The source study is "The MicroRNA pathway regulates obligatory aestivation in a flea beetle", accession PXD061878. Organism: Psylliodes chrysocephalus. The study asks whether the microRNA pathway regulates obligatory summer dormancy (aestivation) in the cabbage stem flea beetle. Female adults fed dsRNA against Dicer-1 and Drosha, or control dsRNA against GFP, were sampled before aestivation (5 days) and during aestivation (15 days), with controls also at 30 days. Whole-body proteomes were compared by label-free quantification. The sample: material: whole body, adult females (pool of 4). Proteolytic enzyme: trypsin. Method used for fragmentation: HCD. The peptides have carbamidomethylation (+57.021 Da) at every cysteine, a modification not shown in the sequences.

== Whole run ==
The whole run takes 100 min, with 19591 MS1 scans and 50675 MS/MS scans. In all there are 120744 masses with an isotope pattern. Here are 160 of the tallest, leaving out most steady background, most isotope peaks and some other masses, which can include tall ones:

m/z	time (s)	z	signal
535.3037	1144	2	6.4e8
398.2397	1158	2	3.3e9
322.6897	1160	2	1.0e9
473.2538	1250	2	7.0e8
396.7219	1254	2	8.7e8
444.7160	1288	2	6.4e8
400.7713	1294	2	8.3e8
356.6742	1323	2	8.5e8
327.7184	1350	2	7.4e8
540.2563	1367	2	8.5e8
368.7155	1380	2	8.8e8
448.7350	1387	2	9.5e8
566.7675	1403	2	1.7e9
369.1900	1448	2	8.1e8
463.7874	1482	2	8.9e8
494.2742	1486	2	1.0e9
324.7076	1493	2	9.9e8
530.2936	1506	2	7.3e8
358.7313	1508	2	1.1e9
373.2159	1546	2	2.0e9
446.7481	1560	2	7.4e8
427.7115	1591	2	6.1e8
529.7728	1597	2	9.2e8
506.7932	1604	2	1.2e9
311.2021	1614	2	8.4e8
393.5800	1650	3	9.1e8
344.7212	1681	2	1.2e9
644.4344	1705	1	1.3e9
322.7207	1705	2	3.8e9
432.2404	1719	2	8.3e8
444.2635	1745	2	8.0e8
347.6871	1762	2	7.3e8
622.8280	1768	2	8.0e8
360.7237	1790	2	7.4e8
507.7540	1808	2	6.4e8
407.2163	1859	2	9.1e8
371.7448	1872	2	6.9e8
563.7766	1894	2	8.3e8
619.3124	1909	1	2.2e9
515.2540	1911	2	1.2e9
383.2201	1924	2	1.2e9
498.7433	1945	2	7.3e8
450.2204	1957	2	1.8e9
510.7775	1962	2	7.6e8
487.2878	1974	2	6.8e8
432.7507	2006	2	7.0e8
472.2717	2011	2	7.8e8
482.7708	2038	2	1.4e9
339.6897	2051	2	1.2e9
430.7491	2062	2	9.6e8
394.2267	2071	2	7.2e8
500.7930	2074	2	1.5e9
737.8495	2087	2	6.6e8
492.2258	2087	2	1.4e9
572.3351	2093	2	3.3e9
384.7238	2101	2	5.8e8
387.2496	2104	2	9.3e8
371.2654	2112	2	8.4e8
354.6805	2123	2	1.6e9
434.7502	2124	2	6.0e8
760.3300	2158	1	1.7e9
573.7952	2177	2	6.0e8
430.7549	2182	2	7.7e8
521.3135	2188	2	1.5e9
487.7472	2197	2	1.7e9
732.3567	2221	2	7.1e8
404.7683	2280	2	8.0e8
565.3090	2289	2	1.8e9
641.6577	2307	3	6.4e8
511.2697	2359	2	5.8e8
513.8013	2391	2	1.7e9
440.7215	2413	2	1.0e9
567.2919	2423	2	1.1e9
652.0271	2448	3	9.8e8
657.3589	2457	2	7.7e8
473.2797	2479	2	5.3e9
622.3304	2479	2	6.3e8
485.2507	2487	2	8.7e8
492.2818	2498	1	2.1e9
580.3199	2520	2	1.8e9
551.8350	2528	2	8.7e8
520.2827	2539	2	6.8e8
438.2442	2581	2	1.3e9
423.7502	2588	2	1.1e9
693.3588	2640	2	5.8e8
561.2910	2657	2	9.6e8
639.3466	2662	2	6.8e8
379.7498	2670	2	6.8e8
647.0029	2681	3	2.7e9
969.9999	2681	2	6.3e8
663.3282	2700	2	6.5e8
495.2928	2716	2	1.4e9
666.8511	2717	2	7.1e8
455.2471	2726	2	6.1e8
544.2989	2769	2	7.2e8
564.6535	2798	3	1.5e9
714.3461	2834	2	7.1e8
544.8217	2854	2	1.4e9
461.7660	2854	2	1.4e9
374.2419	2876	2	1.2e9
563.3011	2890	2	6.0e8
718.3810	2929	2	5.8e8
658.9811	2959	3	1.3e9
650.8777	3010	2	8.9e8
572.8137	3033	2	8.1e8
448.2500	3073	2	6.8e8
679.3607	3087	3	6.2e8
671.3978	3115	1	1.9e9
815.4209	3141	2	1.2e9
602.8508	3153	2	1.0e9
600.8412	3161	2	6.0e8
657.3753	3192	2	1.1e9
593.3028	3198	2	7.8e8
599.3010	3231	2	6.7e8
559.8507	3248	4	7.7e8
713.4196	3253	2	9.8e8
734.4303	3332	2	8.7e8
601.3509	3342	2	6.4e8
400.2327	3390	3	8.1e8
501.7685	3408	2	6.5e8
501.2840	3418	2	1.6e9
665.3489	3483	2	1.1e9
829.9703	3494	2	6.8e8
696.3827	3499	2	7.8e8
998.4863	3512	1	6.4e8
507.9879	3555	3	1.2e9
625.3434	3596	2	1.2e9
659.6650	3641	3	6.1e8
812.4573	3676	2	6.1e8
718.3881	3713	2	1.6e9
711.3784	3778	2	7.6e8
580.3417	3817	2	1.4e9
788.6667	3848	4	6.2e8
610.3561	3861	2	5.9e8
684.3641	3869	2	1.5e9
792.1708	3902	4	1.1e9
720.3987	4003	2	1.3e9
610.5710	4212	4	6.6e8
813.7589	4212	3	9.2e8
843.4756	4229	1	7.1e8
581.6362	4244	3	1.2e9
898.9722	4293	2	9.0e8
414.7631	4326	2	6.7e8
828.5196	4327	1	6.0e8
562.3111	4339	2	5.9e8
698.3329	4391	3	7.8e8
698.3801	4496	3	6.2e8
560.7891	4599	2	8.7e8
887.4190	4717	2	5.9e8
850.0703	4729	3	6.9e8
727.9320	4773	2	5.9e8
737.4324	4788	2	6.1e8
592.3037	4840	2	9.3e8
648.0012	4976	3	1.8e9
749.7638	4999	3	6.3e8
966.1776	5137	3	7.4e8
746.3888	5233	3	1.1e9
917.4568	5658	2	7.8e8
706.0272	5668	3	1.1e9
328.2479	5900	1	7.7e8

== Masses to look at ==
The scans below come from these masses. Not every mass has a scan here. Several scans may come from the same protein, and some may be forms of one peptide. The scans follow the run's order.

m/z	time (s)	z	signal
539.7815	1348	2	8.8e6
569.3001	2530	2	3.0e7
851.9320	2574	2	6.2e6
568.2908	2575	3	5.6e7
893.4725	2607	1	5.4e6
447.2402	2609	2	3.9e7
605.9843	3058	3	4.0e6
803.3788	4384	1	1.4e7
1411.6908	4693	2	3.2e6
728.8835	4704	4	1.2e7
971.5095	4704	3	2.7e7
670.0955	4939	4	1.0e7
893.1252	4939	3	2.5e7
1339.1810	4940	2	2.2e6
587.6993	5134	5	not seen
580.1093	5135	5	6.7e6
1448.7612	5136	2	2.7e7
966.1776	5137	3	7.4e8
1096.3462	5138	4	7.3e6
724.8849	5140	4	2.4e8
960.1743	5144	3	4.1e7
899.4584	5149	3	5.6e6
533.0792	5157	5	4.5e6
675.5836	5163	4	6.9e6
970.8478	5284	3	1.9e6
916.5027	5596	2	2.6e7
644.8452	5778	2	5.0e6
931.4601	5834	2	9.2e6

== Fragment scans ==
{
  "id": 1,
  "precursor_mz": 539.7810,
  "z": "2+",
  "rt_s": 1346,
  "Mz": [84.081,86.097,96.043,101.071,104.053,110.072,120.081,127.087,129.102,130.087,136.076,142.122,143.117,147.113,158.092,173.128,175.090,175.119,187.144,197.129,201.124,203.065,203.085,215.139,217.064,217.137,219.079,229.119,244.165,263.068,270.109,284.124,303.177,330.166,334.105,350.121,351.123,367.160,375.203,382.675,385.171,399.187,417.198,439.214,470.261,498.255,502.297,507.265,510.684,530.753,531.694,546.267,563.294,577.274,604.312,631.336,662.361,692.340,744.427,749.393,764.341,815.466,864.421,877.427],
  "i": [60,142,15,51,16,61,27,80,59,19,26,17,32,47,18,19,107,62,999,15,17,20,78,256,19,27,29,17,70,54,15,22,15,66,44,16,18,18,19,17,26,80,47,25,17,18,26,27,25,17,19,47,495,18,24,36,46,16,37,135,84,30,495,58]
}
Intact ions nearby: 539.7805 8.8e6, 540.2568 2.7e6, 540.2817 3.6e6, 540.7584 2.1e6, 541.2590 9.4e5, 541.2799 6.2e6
Peak annotations: 175.119 = y1 +R; 303.177 = y2 +Q; 563.294 = y4 +PY; 662.361 = y5 +V; 749.393 = y6 +S; 375.203 = y6++; 864.421 = y7 +D; 215.139 = b2 +TI; 330.166 = b3 +D; 417.198 = b4 +S; 158.092 = y1-NH3; 546.267 = y4-NH3; 197.129 = b2-H2O; 399.187 = b4-H2O; 498.255 = b5-H2O; 187.144 = a2; 201.124 = internal ID-CO; 203.065 = internal DS; 229.119 = internal ID; 86.097 = imm. L/I; 101.071 = imm. Q; 136.076 = imm. Y
Peptide call: TIDSVPYQR (0.99)
Source protein: aralkylamine N-acetyltransferase (PSYICH_LOCUS11427, A0A9P0CZ93)

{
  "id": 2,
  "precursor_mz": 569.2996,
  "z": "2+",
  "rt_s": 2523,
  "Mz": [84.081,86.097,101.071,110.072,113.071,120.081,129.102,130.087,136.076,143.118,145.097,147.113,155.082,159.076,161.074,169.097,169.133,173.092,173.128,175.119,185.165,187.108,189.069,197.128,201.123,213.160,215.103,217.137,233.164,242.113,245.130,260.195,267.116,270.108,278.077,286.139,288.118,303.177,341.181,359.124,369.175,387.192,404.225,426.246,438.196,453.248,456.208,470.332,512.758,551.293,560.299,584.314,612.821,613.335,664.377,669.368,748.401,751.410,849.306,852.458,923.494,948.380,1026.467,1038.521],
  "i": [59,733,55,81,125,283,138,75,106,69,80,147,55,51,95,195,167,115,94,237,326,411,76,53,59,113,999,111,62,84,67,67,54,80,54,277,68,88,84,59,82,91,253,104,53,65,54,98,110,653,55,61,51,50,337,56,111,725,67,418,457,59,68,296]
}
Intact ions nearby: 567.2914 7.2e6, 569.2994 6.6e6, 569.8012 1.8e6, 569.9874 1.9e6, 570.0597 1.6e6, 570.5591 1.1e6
Peak annotations: 175.119 = y1 +R; 303.177 = y2 +Q; 404.225 = y3 +T; 551.293 = y4 +F; 664.377 = y5 +L; 751.410 = y6 +S; 852.458 = y7 +T; 923.494 = y8 +A; 1038.521 = y9 +D; 215.103 = b2 +VD; 286.139 = b3 +A; 387.192 = b4 +T; 453.248 = y8-H2O++; 369.175 = b4-H2O; 456.208 = b5-H2O; 187.108 = a2; 145.097 = internal AT-CO; 155.082 = internal AT-H2O; 173.092 = internal AT; 173.128 = internal SL-CO; 201.123 = internal SL; 270.108 = internal DAT-H2O; 288.118 = internal DAT; 86.097 = imm. L/I; 101.071 = imm. Q; 120.081 = imm. F
Peptide call: VDATSLFTQR (0.99)
Source protein: aralkylamine N-acetyltransferase (PSYICH_LOCUS11427, A0A9P0CZ93)

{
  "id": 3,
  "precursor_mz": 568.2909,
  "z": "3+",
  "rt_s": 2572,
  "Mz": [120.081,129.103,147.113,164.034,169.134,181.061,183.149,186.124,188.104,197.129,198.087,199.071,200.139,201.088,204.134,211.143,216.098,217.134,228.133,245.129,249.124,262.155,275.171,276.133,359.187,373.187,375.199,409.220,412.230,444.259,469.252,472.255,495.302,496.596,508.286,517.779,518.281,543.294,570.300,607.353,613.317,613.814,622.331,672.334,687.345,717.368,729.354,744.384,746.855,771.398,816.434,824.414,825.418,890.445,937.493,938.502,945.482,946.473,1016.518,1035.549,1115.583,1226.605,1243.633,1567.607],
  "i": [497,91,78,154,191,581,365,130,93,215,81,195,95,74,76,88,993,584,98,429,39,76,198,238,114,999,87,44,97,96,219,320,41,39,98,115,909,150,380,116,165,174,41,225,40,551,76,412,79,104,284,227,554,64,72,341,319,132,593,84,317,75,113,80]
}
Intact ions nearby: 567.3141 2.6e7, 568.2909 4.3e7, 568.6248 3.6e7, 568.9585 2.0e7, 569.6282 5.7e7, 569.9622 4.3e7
Peak annotations: 147.113 = y1 +K; 204.134 = y2 +G; 275.171 = y3 +A; 412.230 = y4 +H; 469.252 = y5 +G; 570.300 = y6 +T; 717.368 = y7 +F; 359.187 = y7++; 816.434 = y8 +V; 945.482 = y9 +E; 1016.518 = y10 +A; 1115.583 = y11 +V; 1243.633 = y12 +Q; 622.331 = y12++; 744.384 = y14++ +PF; 496.596 = y14+++; 216.098 = b2 +SQ; 687.345 = b6; 129.103 = y1-H2O; 186.124 = y2-H2O; 1226.605 = y12-NH3; 613.317 = y12-H2O++; 613.814 = y12-NH3++; 198.087 = b2-H2O; 199.071 = b2-NH3; 188.104 = a2; 200.139 = internal QV-CO; 201.088 = internal AE; 217.134 = internal PF-CO; 228.133 = internal QV; 245.129 = internal PF; 249.124 = internal FT; 276.133 = internal FQ; 373.187 = internal QPF; 472.255 = internal PFQV; 543.294 = internal PFQVA; 672.334 = internal PFQVAE; 120.081 = imm. F
Peptide call: SQPFQVAEVFTGHAGK (0.99)
Source protein: ATP synthase subunit beta (PSYICH_LOCUS10510, A0A9P0GE64)

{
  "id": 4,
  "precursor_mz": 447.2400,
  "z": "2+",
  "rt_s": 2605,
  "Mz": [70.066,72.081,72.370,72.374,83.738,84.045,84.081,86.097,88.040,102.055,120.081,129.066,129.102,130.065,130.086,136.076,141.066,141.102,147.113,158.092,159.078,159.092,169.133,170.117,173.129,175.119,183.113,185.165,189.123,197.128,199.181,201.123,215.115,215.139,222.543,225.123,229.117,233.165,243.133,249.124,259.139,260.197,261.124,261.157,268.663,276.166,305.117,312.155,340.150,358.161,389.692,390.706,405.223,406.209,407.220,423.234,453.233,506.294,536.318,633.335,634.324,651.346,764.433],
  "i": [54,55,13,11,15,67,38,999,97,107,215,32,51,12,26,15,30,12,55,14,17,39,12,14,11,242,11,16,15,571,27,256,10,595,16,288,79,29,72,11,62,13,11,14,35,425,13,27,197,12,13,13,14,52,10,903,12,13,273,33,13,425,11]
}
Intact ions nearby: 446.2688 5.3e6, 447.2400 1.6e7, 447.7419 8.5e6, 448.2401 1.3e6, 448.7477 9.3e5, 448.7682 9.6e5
Peak annotations: 175.119 = y1 +R; 276.166 = y2 +T; 423.234 = y3 +F; 536.318 = y4 +L; 268.663 = y4++; 651.346 = y5 +D; 764.433 = y6 +L; 243.133 = b2 +EL; 358.161 = b3 +D; 158.092 = y1-NH3; 259.139 = y2-NH3; 405.223 = y3-H2O; 406.209 = y3-NH3; 633.335 = y5-H2O; 634.324 = y5-NH3; 225.123 = b2-H2O; 340.150 = b3-H2O; 453.233 = b4-H2O; 102.055 = a1; 215.139 = a2; 201.123 = internal LD-CO; 229.117 = internal LD; 233.165 = internal LF-CO; 249.124 = internal FT; 261.157 = internal LF; 84.045 = imm. E-H2O; 86.097 = imm. L/I; 88.040 = imm. D; 120.081 = imm. F
Peptide call: ELDLFTR (0.99)
Source protein: aralkylamine N-acetyltransferase (PSYICH_LOCUS11427, A0A9P0CZ93)

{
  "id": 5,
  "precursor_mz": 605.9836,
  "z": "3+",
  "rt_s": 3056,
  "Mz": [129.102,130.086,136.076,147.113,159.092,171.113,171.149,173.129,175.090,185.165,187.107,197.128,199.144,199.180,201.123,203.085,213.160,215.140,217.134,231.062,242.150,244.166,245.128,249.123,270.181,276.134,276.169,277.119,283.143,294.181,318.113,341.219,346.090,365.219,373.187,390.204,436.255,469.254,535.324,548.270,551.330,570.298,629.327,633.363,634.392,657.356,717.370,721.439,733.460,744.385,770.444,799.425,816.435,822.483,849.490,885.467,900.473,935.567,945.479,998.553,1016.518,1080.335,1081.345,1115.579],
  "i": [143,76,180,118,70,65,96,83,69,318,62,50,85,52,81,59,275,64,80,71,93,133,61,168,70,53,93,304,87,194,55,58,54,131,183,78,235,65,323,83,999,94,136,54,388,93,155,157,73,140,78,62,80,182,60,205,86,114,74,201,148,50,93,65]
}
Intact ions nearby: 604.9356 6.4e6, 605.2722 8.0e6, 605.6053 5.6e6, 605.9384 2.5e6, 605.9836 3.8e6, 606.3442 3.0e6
Against scan 3, this peptide measures about 113.08 Da heavier. Recurring here: scan 3's y5, y6, y7, y8, y9, y10, y11 and y14++.
Peak annotations: 147.113 = y1 +K; 469.254 = y5; 570.298 = y6 +T; 717.370 = y7 +F; 816.435 = y8 +V; 945.479 = y9 +E; 1016.518 = y10 +A; 1115.579 = y11 +V; 744.385 = y14++ +PFQ; 201.123 = b2 +LS; 129.102 = y1-H2O; 130.086 = y1-NH3; 187.107 = y2-NH3; 173.129 = a2
Peptide call: LSQPFQVAEVFTGHAGK (0.99)
Source protein: ATP synthase subunit beta (PSYICH_LOCUS10510, A0A9P0GE64)

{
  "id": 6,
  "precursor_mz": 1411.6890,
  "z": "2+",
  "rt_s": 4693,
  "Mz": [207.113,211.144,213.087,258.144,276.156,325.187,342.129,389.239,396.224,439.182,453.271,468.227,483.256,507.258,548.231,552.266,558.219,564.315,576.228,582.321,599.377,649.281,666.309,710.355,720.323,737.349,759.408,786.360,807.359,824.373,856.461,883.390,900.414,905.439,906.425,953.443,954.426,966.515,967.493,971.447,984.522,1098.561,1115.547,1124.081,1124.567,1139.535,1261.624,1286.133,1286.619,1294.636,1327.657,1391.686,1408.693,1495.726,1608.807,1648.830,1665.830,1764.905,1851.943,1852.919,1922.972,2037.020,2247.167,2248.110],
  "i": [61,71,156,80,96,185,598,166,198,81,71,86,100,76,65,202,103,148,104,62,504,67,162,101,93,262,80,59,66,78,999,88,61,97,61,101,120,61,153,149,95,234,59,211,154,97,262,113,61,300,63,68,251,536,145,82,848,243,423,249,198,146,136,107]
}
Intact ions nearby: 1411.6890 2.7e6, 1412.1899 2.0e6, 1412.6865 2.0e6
Peak annotations: 276.156 = y2 +EK; 389.239 = y3 +L; 599.377 = y5 +PL; 759.408 = y6 +C; 856.461 = y7 +P; 984.522 = y8 +Q; 1098.561 = y9 +N; 1261.624 = y10 +Y; 1408.693 = y11 +F; 1495.726 = y12 +S; 1608.807 = y13 +L; 1665.830 = y14 +G; 1764.905 = y15 +V; 1851.943 = y16 +S; 1922.972 = y17 +A; 2037.020 = y18 +N; 2247.167 = y20 +PL; 1124.081 = y20++; 1294.636 = y23++ +PDE; 576.228 = b5; 786.360 = b7 +PL; 900.414 = b8 +N; 971.447 = b9 +A; 1327.657 = b13; 258.144 = y2-H2O; 966.515 = y8-H2O; 967.493 = y8-NH3; 1286.133 = y23-NH3++; 558.219 = b5-H2O; 883.390 = b8-NH3; 953.443 = b9-H2O; 954.426 = b9-NH3; 1139.535 = b11-H2O; 207.113 = a2; 211.144 = internal PL; 213.087 = internal PD; 325.187 = internal PLN; 342.129 = internal PDE; 396.224 = internal PLNA; 439.182 = internal PDEP; 453.271 = internal PLLE; 468.227 = internal PCPL; 483.256 = internal PLNAS; 552.266 = internal PDEPL; 582.321 = internal PLNASV; 666.309 = internal PDEPLN; 710.355 = internal PCPLLE
Peptide call: SFPDEPLNASVGLSFYNQPCPLLEK (0.99)
Source protein: aralkylamine N-acetyltransferase (PSYICH_LOCUS11427, A0A9P0CZ93)

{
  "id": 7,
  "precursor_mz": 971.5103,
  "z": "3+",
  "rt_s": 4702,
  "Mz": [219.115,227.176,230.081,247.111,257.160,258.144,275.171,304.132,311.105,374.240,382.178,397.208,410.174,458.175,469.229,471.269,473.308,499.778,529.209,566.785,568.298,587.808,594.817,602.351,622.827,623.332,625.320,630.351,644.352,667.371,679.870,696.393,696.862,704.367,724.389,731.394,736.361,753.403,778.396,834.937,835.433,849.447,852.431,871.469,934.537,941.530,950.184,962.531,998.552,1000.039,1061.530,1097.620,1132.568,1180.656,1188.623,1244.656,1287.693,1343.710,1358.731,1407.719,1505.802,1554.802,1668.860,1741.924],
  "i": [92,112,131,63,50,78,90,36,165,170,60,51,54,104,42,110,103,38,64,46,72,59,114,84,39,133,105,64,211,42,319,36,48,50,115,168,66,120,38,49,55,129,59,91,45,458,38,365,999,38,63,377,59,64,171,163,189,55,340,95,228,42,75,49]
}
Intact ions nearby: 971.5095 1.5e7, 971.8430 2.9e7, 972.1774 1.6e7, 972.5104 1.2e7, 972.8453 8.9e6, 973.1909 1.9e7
Peak annotations: 275.171 = y2 +QK; 374.240 = y3 +V; 473.308 = y4 +V; 602.351 = y5 +E; 731.394 = y6 +E; 941.530 = y8 +PI; 471.269 = y8++; 998.552 = y9 +G; 499.778 = y9++; 1097.620 = y10 +V; 1244.656 = y11 +M[+15.9949]; 622.827 = y11++; 1407.719 = y12 +Y; 704.367 = y12++; 227.176 = b2 +IL; 849.447 = b8; 962.531 = b9 +L; 1188.623 = b11 +PE; 594.817 = b11++; 1287.693 = b12 +V; 644.352 = b12++; 1358.731 = b13 +A; 679.870 = b13++; 1505.802 = b14 +F; 753.403 = b14++; 1668.860 = b15 +Y; 834.937 = b15++; 257.160 = y2-H2O; 258.144 = y2-NH3; 1180.656 = y11-CH4SO; 934.537 = a9; 219.115 = internal M[+15.9949]V-CO; 247.111 = internal M[+15.9949]V; 304.132 = internal M[+15.9949]VG; 311.105 = internal YM[+15.9949]; 382.178 = internal AFY; 397.208 = internal PEVA; 410.174 = internal YM[+15.9949]V; 458.175 = internal FYM[+15.9949]; 469.229 = internal PIEE; 529.209 = internal AFYM[+15.9949]; 568.298 = internal PIEEV; 667.371 = internal PIEEVV; 835.433 = b15++ iso1
Peptide call: ILAGELDHLPEVAFYM[+15.9949]VGPIEEVVQK (0.99)
Source protein: ATP synthase subunit beta (PSYICH_LOCUS10510, A0A9P0GE64)

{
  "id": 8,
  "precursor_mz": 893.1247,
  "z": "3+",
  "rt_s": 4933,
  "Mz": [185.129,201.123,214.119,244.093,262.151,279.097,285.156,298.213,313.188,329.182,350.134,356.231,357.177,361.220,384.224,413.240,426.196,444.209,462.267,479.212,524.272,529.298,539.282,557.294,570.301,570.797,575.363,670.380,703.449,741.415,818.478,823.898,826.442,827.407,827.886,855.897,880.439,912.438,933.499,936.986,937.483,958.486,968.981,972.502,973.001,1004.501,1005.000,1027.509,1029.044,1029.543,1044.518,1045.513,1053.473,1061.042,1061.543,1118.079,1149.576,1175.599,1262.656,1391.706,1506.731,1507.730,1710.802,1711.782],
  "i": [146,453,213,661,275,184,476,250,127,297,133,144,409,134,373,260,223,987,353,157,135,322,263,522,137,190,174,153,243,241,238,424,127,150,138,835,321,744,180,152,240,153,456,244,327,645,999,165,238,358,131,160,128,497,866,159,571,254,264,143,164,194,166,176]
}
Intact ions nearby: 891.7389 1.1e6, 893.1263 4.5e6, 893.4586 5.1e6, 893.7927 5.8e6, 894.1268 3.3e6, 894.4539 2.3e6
Peak annotations: 262.151 = y2 +SR; 361.220 = y3 +V; 462.267 = y4 +T; 703.449 = y6 +KL; 818.478 = y7 +D; 933.499 = y8 +D; 1149.576 = y10 +SE; 1262.656 = y11 +L; 1391.706 = y12 +E; 1506.731 = y13 +D; 1710.802 = y15 +GM[+15.9949]; 855.897 = y15++; 912.438 = y16++ +L; 968.981 = y17++ +I; 1004.501 = y18++ +A; 1061.042 = y19++ +I; 201.123 = b2 +SL; 329.182 = b3 +Q; 444.209 = b4 +D; 557.294 = b5 +I; 670.380 = b6 +I; 741.415 = b7 +A; 1045.513 = y9-NH3; 823.898 = y15-CH4SO++; 880.439 = y16-CH4SO++; 936.986 = y17-CH4SO++; 972.502 = y18-CH4SO++; 1029.044 = y19-CH4SO++; 426.196 = b4-H2O; 539.282 = b5-H2O; 529.298 = a5; 185.129 = internal IA; 244.093 = internal QD; 298.213 = internal IIA; 357.177 = internal LQD; 413.240 = internal DIIA; 937.483 = y17-CH4SO++ iso1; 973.001 = y18-CH4SO++ iso1; 1005.000 = y18++ iso1; 1029.543 = y19-CH4SO++ iso1; 1061.543 = y19++ iso1; 1507.730 = y13 iso1
Peptide call: SLQDIIAILGM[+15.9949]DELSEDDKLTVSR (0.99)
Source protein: ATP synthase subunit beta (PSYICH_LOCUS10510, A0A9P0GE64)

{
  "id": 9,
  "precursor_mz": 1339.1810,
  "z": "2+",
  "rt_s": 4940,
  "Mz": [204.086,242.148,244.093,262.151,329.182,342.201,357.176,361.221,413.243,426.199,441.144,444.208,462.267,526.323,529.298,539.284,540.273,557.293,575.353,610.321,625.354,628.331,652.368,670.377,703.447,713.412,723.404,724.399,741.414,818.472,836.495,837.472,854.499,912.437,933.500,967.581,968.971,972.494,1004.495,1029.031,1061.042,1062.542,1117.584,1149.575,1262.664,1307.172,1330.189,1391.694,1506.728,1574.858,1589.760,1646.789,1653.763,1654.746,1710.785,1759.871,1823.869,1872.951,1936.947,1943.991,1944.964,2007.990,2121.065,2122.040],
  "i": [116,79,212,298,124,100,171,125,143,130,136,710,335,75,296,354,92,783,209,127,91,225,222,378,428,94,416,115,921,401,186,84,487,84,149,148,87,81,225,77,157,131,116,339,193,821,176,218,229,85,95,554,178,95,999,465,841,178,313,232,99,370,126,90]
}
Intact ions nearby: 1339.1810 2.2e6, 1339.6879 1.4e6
The same neutral mass as scan 8, in a different charge state and at about the same time. Recurring here: scan 8's y10, y11, y12, y13, y15, y16++, y18++ and y19++.
Peak annotations: 262.151 = y2 +SR; 361.221 = y3 +V; 462.267 = y4 +T; 575.353 = y5 +L; 703.447 = y6 +K; 818.472 = y7 +D; 933.500 = y8 +D; 1062.542 = y9 +E; 1149.575 = y10 +S; 1262.664 = y11 +L; 1391.694 = y12 +E; 1506.728 = y13 +D; 1653.763 = y14 +M[+15.9949]; 1710.785 = y15 +G; 1823.869 = y16 +L; 912.437 = y16++; 1936.947 = y17 +I; 2007.990 = y18 +A; 1004.495 = y18++; 2121.065 = y19 +I; 1061.042 = y19++; 1117.584 = y20++ +I; 329.182 = b3 +SLQ; 444.208 = b4 +D; 557.293 = b5 +I; 670.377 = b6 +I; 741.414 = b7 +A; 854.499 = b8 +I; 967.581 = b9 +L; 1589.760 = y14-CH4SO; 1646.789 = y15-CH4SO; 1759.871 = y16-CH4SO; 1872.951 = y17-CH4SO; 1943.991 = y18-CH4SO; 972.494 = y18-CH4SO++; 426.199 = b4-H2O; 539.284 = b5-H2O; 652.368 = b6-H2O; 723.404 = b7-H2O; 836.495 = b8-H2O; 837.472 = b8-NH3; 529.298 = a5; 1330.189 = prec-H2O++; 242.148 = internal LQ; 244.093 = internal QD; 342.201 = internal DII; 357.176 = internal LQD
Peptide call: SLQDIIAILGM[+15.9949]DELSEDDKLTVSR (0.99)
Source protein: ATP synthase subunit beta (PSYICH_LOCUS10510, A0A9P0GE64)

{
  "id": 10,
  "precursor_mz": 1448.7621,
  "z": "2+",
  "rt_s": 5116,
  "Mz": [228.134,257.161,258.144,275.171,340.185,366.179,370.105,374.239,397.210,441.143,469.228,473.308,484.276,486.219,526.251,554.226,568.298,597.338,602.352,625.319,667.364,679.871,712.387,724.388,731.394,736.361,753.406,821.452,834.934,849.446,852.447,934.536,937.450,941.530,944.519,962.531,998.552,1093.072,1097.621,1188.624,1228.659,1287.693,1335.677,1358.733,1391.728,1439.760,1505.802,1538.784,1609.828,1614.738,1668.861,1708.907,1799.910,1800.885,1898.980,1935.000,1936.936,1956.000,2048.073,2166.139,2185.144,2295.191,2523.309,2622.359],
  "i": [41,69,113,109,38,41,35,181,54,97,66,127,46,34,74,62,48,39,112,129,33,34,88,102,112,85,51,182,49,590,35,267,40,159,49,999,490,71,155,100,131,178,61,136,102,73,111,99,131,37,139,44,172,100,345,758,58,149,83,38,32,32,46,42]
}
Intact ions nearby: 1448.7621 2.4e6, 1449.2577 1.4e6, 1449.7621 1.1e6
Against scan 7, this peptide measures about 16.00 Da lighter. The peaks in common include that scan's y2, y3, y4, y5, y6, y8, y9 and y10. Shifted by that mass: scan 7's y11 to 1228.659, y12 to 1391.728.
Peak annotations: 275.171 = y2 +QK; 374.239 = y3 +V; 473.308 = y4 +V; 602.352 = y5 +E; 731.394 = y6 +E; 941.530 = y8 +PI; 998.552 = y9 +G; 1097.621 = y10 +V; 1228.659 = y11 +M; 1391.728 = y12 +Y; 1538.784 = y13 +F; 1609.828 = y14 +A; 1708.907 = y15 +V; 1935.000 = y17 +PE; 2048.073 = y18 +L; 2185.144 = y19 +H; 1093.072 = y19++; 1335.677 = y24++; 484.276 = b5; 712.387 = b7 +LD; 849.446 = b8 +H; 962.531 = b9 +L; 1188.624 = b11 +PE; 1287.693 = b12 +V; 1358.733 = b13 +A; 679.871 = b13++; 1505.802 = b14 +F; 753.406 = b14++; 1668.861 = b15 +Y; 834.934 = b15++; 1799.910 = b16 +M; 1898.980 = b17 +V; 1956.000 = b18 +G; 2166.139 = b20 +PI; 2295.191 = b21 +E; 2523.309 = b23 +EV; 2622.359 = b24 +V; 257.161 = y2-H2O; 258.144 = y2-NH3; 944.519 = b9-H2O; 821.452 = a8; 934.536 = a9; 1439.760 = prec-H2O++; 228.134 = internal VQ; 340.185 = internal LPE; 366.179 = internal LDH; 397.210 = internal PEVA; 469.228 = internal PIEE; 568.298 = internal PIEEV; 667.364 = internal PIEEVV
Peptide call: ILAGELDHLPEVAFYMVGPIEEVVQK (0.99)
Source protein: ATP synthase subunit beta (PSYICH_LOCUS10510, A0A9P0GE64)

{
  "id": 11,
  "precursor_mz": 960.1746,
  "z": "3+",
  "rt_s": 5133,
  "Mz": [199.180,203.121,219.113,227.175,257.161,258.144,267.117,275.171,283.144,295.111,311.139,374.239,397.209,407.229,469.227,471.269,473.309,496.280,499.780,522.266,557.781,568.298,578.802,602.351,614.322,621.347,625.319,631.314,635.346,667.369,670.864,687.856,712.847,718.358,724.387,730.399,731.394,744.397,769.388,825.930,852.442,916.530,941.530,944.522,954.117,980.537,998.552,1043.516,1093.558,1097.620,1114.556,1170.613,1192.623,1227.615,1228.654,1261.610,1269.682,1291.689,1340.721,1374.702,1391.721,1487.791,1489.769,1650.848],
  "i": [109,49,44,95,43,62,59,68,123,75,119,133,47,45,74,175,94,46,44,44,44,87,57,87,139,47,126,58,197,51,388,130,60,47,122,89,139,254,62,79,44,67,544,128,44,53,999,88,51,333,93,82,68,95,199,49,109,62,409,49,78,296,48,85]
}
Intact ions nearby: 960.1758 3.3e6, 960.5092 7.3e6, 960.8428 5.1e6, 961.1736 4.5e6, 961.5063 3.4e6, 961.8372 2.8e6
Compared with scan 10, this peptide measures about 18.01 Da lighter. The peaks in common include scan 10's y4, y5, y6, y8, y9, y10, y11 and y12. Moved by the same mass, divided by the ion's charge: that scan's b9 to 944.522, b11 to 1170.613, b12 to 1269.682, b13 to 1340.721, b13++ to 670.864.
Peak annotations: 275.171 = y2 +QK; 374.239 = y3 +V; 473.309 = y4 +V; 602.351 = y5 +E; 731.394 = y6 +E; 941.530 = y8 +PI; 471.269 = y8++; 998.552 = y9 +G; 499.780 = y9++; 1097.620 = y10 +V; 1228.654 = y11 +M; 1391.721 = y12 +Y; 227.175 = b2 +IL; 944.522 = b9; 1170.613 = b11 +PE; 1269.682 = b12 +V; 635.346 = b12++; 1340.721 = b13 +A; 670.864 = b13++; 1487.791 = b14 +F; 744.397 = b14++; 1650.848 = b15 +Y; 825.930 = b15++; 257.161 = y2-H2O; 258.144 = y2-NH3; 980.537 = y9-H2O; 1374.702 = y12-NH3; 687.856 = y12-NH3++; 199.180 = a2; 916.530 = a9; 219.113 = internal AF; 267.117 = internal YM-CO; 283.144 = internal FY-CO; 295.111 = internal YM; 311.139 = internal FY; 397.209 = internal PEVA; 469.227 = internal PIEE; 568.298 = internal PIEEV; 667.369 = internal PIEEVV
Peptide call: ILAGELD[-18.0106]HLPEVAFYMVGPIEEVVQK (0.65); alternatively ILAGE[-18.0106]LDHLPEVAFYMVGPIEEVVQK (0.15); alternatively another sequence or form (0.20)
Source protein: ATP synthase subunit beta (PSYICH_LOCUS10510, A0A9P0GE64), if the peptide is right

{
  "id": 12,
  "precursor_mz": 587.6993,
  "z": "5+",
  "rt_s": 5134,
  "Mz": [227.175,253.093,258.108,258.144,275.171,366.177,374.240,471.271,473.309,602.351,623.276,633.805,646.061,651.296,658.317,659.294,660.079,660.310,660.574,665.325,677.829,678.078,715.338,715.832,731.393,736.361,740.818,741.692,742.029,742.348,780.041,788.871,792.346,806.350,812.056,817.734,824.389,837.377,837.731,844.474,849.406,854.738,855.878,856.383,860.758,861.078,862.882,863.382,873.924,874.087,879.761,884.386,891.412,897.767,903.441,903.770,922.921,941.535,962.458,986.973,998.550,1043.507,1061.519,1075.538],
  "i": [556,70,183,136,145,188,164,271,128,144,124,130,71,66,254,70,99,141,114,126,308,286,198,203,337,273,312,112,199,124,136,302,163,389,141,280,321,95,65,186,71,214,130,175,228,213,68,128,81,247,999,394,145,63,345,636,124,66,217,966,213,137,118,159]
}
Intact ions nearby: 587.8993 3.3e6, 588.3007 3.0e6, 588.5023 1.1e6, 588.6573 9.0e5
Peak annotations: none made
Peptide call: none found

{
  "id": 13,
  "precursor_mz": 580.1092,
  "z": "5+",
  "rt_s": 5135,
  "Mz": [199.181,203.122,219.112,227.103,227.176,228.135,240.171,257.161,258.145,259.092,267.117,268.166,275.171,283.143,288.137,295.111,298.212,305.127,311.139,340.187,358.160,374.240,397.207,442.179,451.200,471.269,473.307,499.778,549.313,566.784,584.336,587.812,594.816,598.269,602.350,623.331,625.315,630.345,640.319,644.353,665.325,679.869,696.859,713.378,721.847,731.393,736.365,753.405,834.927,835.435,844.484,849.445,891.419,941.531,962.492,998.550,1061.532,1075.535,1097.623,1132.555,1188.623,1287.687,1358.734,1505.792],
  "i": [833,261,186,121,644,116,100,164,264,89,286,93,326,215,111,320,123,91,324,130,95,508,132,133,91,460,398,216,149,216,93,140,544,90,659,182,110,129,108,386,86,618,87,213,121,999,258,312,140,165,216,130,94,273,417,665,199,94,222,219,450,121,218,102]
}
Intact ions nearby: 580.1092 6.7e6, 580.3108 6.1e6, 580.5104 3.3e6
The same neutral mass as scan 10, at another charge and at about the same time. Shared peaks include that scan's y2, y3, y4, y5, y6, y8, y9 and y10.
Peak annotations: 275.171 = y2 +QK; 374.240 = y3 +V; 473.307 = y4 +V; 602.350 = y5 +E; 731.393 = y6 +E; 844.484 = y7 +I; 941.531 = y8 +P; 471.269 = y8++; 998.550 = y9 +G; 499.778 = y9++; 1097.623 = y10 +V; 549.313 = y10++; 227.176 = b2 +IL; 298.212 = b3 +A; 849.445 = b8; 1188.623 = b11 +LPE; 594.816 = b11++; 1287.687 = b12 +V; 644.353 = b12++; 1358.734 = b13 +A; 679.869 = b13++; 1505.792 = b14 +F; 753.405 = b14++; 834.927 = b15++ +Y; 257.161 = y2-H2O; 258.145 = y2-NH3; 584.336 = y5-H2O; 713.378 = y6-H2O; 199.181 = a2; 219.112 = internal AF; 227.103 = internal PE; 228.135 = internal VQ; 259.092 = internal EE; 267.117 = internal YM-CO; 268.166 = internal GPI; 283.143 = internal FY-CO; 288.137 = internal MVG; 295.111 = internal YM; 311.139 = internal FY; 340.187 = internal LPE; 358.160 = internal ELD; 397.207 = internal PEVA; 442.179 = internal FYM; 451.200 = internal YMVG; 835.435 = b15++ iso1
Peptide call: ILAGELDHLPEVAFYMVGPIEEVVQK (0.99)
Source protein: ATP synthase subunit beta (PSYICH_LOCUS10510, A0A9P0GE64)

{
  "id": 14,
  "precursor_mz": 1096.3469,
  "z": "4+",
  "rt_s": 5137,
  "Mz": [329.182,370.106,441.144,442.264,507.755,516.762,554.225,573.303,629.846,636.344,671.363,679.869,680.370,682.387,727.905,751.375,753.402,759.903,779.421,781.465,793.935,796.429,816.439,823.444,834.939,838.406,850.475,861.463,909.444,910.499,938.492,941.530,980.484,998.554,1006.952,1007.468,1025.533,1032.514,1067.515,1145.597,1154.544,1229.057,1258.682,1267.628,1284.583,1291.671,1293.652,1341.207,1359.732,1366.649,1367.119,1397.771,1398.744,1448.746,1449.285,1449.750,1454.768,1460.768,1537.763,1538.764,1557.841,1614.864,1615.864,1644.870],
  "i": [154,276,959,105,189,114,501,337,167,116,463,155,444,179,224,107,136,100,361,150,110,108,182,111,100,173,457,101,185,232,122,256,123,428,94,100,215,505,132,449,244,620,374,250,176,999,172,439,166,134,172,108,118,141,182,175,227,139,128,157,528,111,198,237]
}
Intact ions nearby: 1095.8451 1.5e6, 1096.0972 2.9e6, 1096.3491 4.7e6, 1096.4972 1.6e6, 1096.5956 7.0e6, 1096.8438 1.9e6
Peak annotations: 941.530 = y8; 998.554 = y9 +G; 1538.764 = y13; 1448.746 = y26++; 1291.671 = y23-NH3++
Peptide call: LVPLEETIKGFQKILAGELDHLPEVAFYMVGPIEEVVQK isolated at M+3 (0.55); alternatively another sequence or form (0.45)
Source protein: ATP synthase subunit beta (PSYICH_LOCUS10510, A0A9P0GE64), if the peptide is right

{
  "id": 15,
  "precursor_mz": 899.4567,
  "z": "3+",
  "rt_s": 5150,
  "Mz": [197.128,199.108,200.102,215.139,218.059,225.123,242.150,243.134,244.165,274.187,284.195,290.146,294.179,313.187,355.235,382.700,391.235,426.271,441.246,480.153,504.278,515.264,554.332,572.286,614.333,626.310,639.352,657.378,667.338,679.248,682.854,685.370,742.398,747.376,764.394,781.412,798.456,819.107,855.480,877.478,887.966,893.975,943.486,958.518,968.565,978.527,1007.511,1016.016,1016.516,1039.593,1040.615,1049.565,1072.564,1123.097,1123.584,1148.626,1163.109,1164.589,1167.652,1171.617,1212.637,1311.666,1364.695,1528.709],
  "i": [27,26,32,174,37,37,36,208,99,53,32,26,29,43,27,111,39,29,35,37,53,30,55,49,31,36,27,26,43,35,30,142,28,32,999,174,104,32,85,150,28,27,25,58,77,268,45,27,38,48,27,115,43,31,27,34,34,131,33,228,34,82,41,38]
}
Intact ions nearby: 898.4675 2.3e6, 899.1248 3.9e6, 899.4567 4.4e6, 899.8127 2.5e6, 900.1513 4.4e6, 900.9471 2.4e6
Peak annotations: none made
Peptide call: unassigned

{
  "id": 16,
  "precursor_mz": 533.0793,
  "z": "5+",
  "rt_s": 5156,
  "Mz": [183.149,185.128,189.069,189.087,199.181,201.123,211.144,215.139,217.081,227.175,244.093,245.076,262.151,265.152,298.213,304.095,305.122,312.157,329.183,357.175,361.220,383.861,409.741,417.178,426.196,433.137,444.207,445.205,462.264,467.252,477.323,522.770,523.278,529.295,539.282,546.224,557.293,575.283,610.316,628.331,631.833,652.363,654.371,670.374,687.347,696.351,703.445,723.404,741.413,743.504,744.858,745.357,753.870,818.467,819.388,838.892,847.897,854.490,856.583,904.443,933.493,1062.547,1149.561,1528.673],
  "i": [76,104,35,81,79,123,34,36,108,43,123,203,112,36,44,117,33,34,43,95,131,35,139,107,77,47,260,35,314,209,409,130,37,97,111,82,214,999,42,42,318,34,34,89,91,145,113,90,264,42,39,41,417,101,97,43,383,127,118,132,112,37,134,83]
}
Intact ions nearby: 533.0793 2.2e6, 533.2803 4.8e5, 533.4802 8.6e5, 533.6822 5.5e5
Relative to scan 9, the neutral mass is about 15.99 Da lighter. Shared peaks include scan 9's y2, y3, y4, y6, y7, y8, y9 and y10. Moved by the same mass, divided by the ion's charge: that scan's y16++ to 904.443.
Peak annotations: 262.151 = y2 +SR; 361.220 = y3 +V; 462.264 = y4 +T; 703.445 = y6 +KL; 818.467 = y7 +D; 409.741 = y7++; 933.493 = y8 +D; 467.252 = y8++; 1062.547 = y9 +E; 1149.561 = y10 +S; 575.283 = y10++; 383.861 = y10+++; 631.833 = y11++ +L; 696.351 = y12++ +E; 753.870 = y13++ +D; 819.388 = y14++ +M; 847.897 = y15++ +G; 904.443 = y16++ +L; 201.123 = b2 +SL; 329.183 = b3 +Q; 444.207 = b4 +D; 557.293 = b5 +I; 670.374 = b6 +I; 741.413 = b7 +A; 854.490 = b8 +I; 522.770 = y9-H2O++; 687.347 = y12-H2O++; 744.858 = y13-H2O++; 745.357 = y13-NH3++; 838.892 = y15-H2O++; 312.157 = b3-NH3; 426.196 = b4-H2O; 539.282 = b5-H2O; 652.363 = b6-H2O; 723.404 = b7-H2O; 529.295 = a5; 185.128 = internal IA; 189.069 = internal GM; 189.087 = internal SE-CO; 199.181 = internal II-CO; 215.139 = internal LT; 217.081 = internal SE; 227.175 = internal II; 244.093 = internal QD; 245.076 = internal DE; 298.213 = internal IIA; 304.095 = internal GMD; 357.175 = internal LQD; 417.178 = internal LGMD; 433.137 = internal GMDE
Peptide call: SLQDIIAILGMDELSEDDKLTVSR (0.99)
Source protein: ATP synthase subunit beta (PSYICH_LOCUS10510, A0A9P0GE64)

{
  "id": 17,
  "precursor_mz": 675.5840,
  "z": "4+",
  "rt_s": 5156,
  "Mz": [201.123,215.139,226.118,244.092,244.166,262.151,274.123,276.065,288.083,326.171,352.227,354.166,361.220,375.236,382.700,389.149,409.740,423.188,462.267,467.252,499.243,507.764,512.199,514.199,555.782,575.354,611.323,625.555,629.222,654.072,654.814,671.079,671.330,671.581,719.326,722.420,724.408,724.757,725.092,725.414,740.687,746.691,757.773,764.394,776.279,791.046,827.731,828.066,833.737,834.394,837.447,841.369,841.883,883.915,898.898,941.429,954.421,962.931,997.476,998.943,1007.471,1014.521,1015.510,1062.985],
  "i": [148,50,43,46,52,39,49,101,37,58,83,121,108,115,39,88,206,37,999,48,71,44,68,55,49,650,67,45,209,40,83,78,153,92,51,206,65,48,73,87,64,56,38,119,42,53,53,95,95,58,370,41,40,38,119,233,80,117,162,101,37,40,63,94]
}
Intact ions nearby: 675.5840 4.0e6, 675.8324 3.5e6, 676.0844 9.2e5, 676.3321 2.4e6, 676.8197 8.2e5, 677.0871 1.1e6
Peak annotations: 262.151 = y2 +SR; 361.220 = y3 +V; 462.267 = y4 +T; 575.354 = y5 +L; 352.227 = y6++ +K; 409.740 = y7++ +D; 467.252 = y8++ +D; 791.046 = y21+++; 833.737 = y22+++ +Q; 625.555 = y22++++; 201.123 = b2 +SL; 1062.985 = b19++; 671.079 = prec-H2O++++; 671.330 = prec-NH3++++; 671.581 = prec-NH3++++ iso1
Peptide call: SLQDIIAILGMDELSEDDKLTVSR with a calcium ion in place of two protons (+37.947 Da); the site is not settled (0.40); alternatively another sequence or form (0.60)
Source protein: ATP synthase subunit beta (PSYICH_LOCUS10510, A0A9P0GE64), if the peptide is right

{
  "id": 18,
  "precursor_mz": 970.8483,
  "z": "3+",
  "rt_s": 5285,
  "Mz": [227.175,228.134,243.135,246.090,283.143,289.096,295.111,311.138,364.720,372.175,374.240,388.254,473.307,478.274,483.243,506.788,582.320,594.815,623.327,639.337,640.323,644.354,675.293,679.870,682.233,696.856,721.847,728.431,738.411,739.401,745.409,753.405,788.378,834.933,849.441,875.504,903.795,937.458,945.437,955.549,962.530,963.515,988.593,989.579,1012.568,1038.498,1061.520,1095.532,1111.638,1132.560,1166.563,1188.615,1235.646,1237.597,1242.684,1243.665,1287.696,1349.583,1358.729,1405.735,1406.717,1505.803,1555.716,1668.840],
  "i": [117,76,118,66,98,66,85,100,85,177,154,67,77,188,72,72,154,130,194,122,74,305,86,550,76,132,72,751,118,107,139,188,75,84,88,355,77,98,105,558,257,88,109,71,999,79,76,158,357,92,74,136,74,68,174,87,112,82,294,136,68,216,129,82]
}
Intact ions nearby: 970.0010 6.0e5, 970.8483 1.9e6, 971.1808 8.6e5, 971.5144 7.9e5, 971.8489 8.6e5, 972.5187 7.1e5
Peak annotations: 374.240 = y3 +VQK; 473.307 = y4 +V; 745.409 = y6 +E[+14.0157]E; 955.549 = y8 +PI; 478.274 = y8++; 1012.568 = y9 +G; 506.788 = y9++; 1111.638 = y10 +V; 1242.684 = y11 +M; 1405.735 = y12 +Y; 227.175 = b2 +IL; 849.441 = b8; 962.530 = b9 +L; 1188.615 = b11 +PE; 594.815 = b11++; 1287.696 = b12 +V; 644.354 = b12++; 1358.729 = b13 +A; 679.870 = b13++; 1505.803 = b14 +F; 753.405 = b14++; 834.933 = b15++ +Y; 228.134 = internal VQ; 243.135 = internal EL; 283.143 = internal FY-CO; 295.111 = internal YM; 311.138 = internal FY; 372.175 = internal E[+14.0157]EV; 483.243 = internal PIE[+14.0157]E
Peptide call: ILAGELDHLPEVAFYMVGPIE[+14.0157]EVVQK (0.45); alternatively ILAGELDHLPEVAFYMVGPIEE[+14.0157]VVQK (0.45)
Source protein: ATP synthase subunit beta (PSYICH_LOCUS10510, A0A9P0GE64)

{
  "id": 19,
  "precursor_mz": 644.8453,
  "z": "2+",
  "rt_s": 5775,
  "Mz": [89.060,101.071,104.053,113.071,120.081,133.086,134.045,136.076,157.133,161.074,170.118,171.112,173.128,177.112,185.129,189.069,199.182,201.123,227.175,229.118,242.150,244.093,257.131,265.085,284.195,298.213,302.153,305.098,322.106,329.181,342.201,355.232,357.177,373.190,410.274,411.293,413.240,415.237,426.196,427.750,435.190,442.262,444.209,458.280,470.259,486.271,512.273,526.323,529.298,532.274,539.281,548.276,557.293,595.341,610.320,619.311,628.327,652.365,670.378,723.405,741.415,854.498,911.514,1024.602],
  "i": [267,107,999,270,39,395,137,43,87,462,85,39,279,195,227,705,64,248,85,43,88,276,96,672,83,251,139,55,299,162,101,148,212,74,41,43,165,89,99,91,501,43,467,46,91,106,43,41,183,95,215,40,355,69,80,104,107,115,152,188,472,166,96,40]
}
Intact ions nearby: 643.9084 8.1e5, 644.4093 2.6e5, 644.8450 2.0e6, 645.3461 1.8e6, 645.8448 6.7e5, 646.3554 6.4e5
Compared with scan 16, the neutral mass is about 1372.68 Da lighter. Recurring here: that scan's b2, b3, b4, b5, b6, b7 and b8.
Peak annotations: 134.045 = y1 +D; 265.085 = y2 +M; 322.106 = y3 +G; 435.190 = y4 +L; 548.276 = y5 +I; 619.311 = y6 +A; 201.123 = b2 +SL; 329.181 = b3 +Q; 444.209 = b4 +D; 557.293 = b5 +I; 670.378 = b6 +I; 741.415 = b7 +A; 854.498 = b8 +I; 1024.602 = b10 +LG; 426.196 = b4-H2O; 539.281 = b5-H2O; 652.365 = b6-H2O; 723.405 = b7-H2O; 173.128 = a2; 529.298 = a5; 157.133 = internal IA-CO; 161.074 = internal GM-CO; 171.112 = internal LG; 185.129 = internal IA; 189.069 = internal GM; 199.182 = internal II-CO; 227.175 = internal II; 229.118 = internal DI; 242.150 = internal LQ; 244.093 = internal QD; 284.195 = internal ILG; 298.213 = internal IIA; 302.153 = internal LGM; 342.201 = internal DII; 355.232 = internal AILG; 357.177 = internal LQD; 411.293 = internal IIAI; 413.240 = internal DIIA; 415.237 = internal ILGM; 470.259 = internal LQDI; 101.071 = imm. Q; 104.053 = imm. M
Peptide call: SLQDIIAILGMD (0.99)
Source protein: ATP synthase subunit beta (PSYICH_LOCUS10510, A0A9P0GE64)

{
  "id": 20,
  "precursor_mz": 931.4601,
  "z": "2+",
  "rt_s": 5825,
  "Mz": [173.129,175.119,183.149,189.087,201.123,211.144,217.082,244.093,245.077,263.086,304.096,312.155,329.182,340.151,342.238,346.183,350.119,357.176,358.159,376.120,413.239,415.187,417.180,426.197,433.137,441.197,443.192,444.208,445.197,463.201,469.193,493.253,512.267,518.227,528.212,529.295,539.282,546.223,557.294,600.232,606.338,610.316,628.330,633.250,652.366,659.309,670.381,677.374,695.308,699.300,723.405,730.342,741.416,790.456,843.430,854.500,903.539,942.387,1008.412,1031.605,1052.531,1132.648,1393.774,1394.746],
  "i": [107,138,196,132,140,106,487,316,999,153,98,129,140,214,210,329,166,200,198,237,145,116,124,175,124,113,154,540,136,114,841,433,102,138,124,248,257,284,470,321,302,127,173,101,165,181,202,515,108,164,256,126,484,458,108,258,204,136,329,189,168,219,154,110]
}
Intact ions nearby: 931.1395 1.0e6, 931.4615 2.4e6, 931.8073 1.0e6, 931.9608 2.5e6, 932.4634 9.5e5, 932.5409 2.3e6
Compared with scan 19, this peptide measures about 573.23 Da heavier. Shared peaks include scan 19's b2, b3, b4, b5, b6, b7 and b8. Shifted by that mass: that scan's y4 to 1008.412 (y9 here).
Peak annotations: 263.086 = y2 +ED; 350.119 = y3 +S; 463.201 = y4 +L; 1008.412 = y9; 201.123 = b2 +SL; 329.182 = b3 +Q; 444.208 = b4 +D; 557.294 = b5 +I; 670.381 = b6 +I; 741.416 = b7 +A; 854.500 = b8 +I; 245.077 = y2-H2O; 445.197 = y4-H2O; 312.155 = b3-NH3; 426.197 = b4-H2O; 539.282 = b5-H2O; 652.366 = b6-H2O; 723.405 = b7-H2O; 173.129 = a2; 529.295 = a5; 304.096 = internal GMD; 340.151 = internal DEL-H2O; 357.176 = internal LQD; 358.159 = internal DEL; 413.239 = internal DIIA; 417.180 = internal LGMD; 433.137 = internal GMDE
Peptide call: SLQDIIAILGMDELSED (0.99)
Source protein: ATP synthase subunit beta (PSYICH_LOCUS10510, A0A9P0GE64)

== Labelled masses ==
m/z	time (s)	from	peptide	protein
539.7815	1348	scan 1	TIDSVPYQR	aralkylamine N-acetyltransferase (A0A9P0CZ93)
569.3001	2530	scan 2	VDATSLFTQR	aralkylamine N-acetyltransferase (A0A9P0CZ93)
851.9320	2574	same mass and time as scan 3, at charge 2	SQPFQVAEVFTGHAGK	ATP synthase subunit beta (A0A9P0GE64)
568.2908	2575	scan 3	SQPFQVAEVFTGHAGK	ATP synthase subunit beta (A0A9P0GE64)
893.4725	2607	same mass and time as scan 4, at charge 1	ELDLFTR	aralkylamine N-acetyltransferase (A0A9P0CZ93)
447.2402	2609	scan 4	ELDLFTR	aralkylamine N-acetyltransferase (A0A9P0CZ93)
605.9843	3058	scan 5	LSQPFQVAEVFTGHAGK	ATP synthase subunit beta (A0A9P0GE64)
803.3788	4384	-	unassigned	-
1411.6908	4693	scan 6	SFPDEPLNASVGLSFYNQPCPLLEK	aralkylamine N-acetyltransferase (A0A9P0CZ93)
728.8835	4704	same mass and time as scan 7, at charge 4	ILAGELDHLPEVAFYM[+15.9949]VGPIEEVVQK	ATP synthase subunit beta (A0A9P0GE64)
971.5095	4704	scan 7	ILAGELDHLPEVAFYM[+15.9949]VGPIEEVVQK	ATP synthase subunit beta (A0A9P0GE64)
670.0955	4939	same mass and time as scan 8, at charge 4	SLQDIIAILGM[+15.9949]DELSEDDKLTVSR	ATP synthase subunit beta (A0A9P0GE64)
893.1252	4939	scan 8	SLQDIIAILGM[+15.9949]DELSEDDKLTVSR	ATP synthase subunit beta (A0A9P0GE64)
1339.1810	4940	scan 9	SLQDIIAILGM[+15.9949]DELSEDDKLTVSR	ATP synthase subunit beta (A0A9P0GE64)
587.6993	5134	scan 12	unassigned	-
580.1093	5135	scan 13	ILAGELDHLPEVAFYMVGPIEEVVQK	ATP synthase subunit beta (A0A9P0GE64)
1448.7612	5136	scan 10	ILAGELDHLPEVAFYMVGPIEEVVQK	ATP synthase subunit beta (A0A9P0GE64)
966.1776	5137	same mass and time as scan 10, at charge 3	ILAGELDHLPEVAFYMVGPIEEVVQK	ATP synthase subunit beta (A0A9P0GE64)
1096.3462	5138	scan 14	LVPLEETIKGFQKILAGELDHLPEVAFYMVGPIEEVVQK isolated at M+3 (uncertain)	ATP synthase subunit beta (A0A9P0GE64), if the peptide is right
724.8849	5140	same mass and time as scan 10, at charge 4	ILAGELDHLPEVAFYMVGPIEEVVQK	ATP synthase subunit beta (A0A9P0GE64)
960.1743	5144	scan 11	ILAGELD[-18.0106]HLPEVAFYMVGPIEEVVQK (uncertain)	ATP synthase subunit beta (A0A9P0GE64), if the peptide is right
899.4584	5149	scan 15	unassigned	-
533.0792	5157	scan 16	SLQDIIAILGMDELSEDDKLTVSR	ATP synthase subunit beta (A0A9P0GE64)
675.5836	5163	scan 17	SLQDIIAILGMDELSEDDKLTVSR plus a calcium ion in place of two protons (+37.947 Da), site not determined (only a guess)	ATP synthase subunit beta (A0A9P0GE64), if the peptide is right
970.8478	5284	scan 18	ILAGELDHLPEVAFYMVGPIE[+14.0157]EVVQK (site uncertain)	ATP synthase subunit beta (A0A9P0GE64)
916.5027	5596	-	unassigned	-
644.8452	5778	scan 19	SLQDIIAILGMD	ATP synthase subunit beta (A0A9P0GE64)
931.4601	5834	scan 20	SLQDIIAILGMDELSED	ATP synthase subunit beta (A0A9P0GE64)

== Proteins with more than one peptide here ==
- Scans 1, 2, 4 and 6: 4 peptides of aralkylamine N-acetyltransferase (PSYICH_LOCUS11427, A0A9P0CZ93). These scans cover residues 27-51, 96-104, 115-121 and 166-175 of its 225 residues.
- Scans 3, 5, 7, 8, 9, 10, 13, 16, 18, 19 and 20: 6 peptides of ATP synthase subunit beta (PSYICH_LOCUS10510, A0A9P0GE64). These scans cover residues 423-446, 454-470 and 484-509 of its 517 residues. Scans 11, 14 and 17 may belong here too.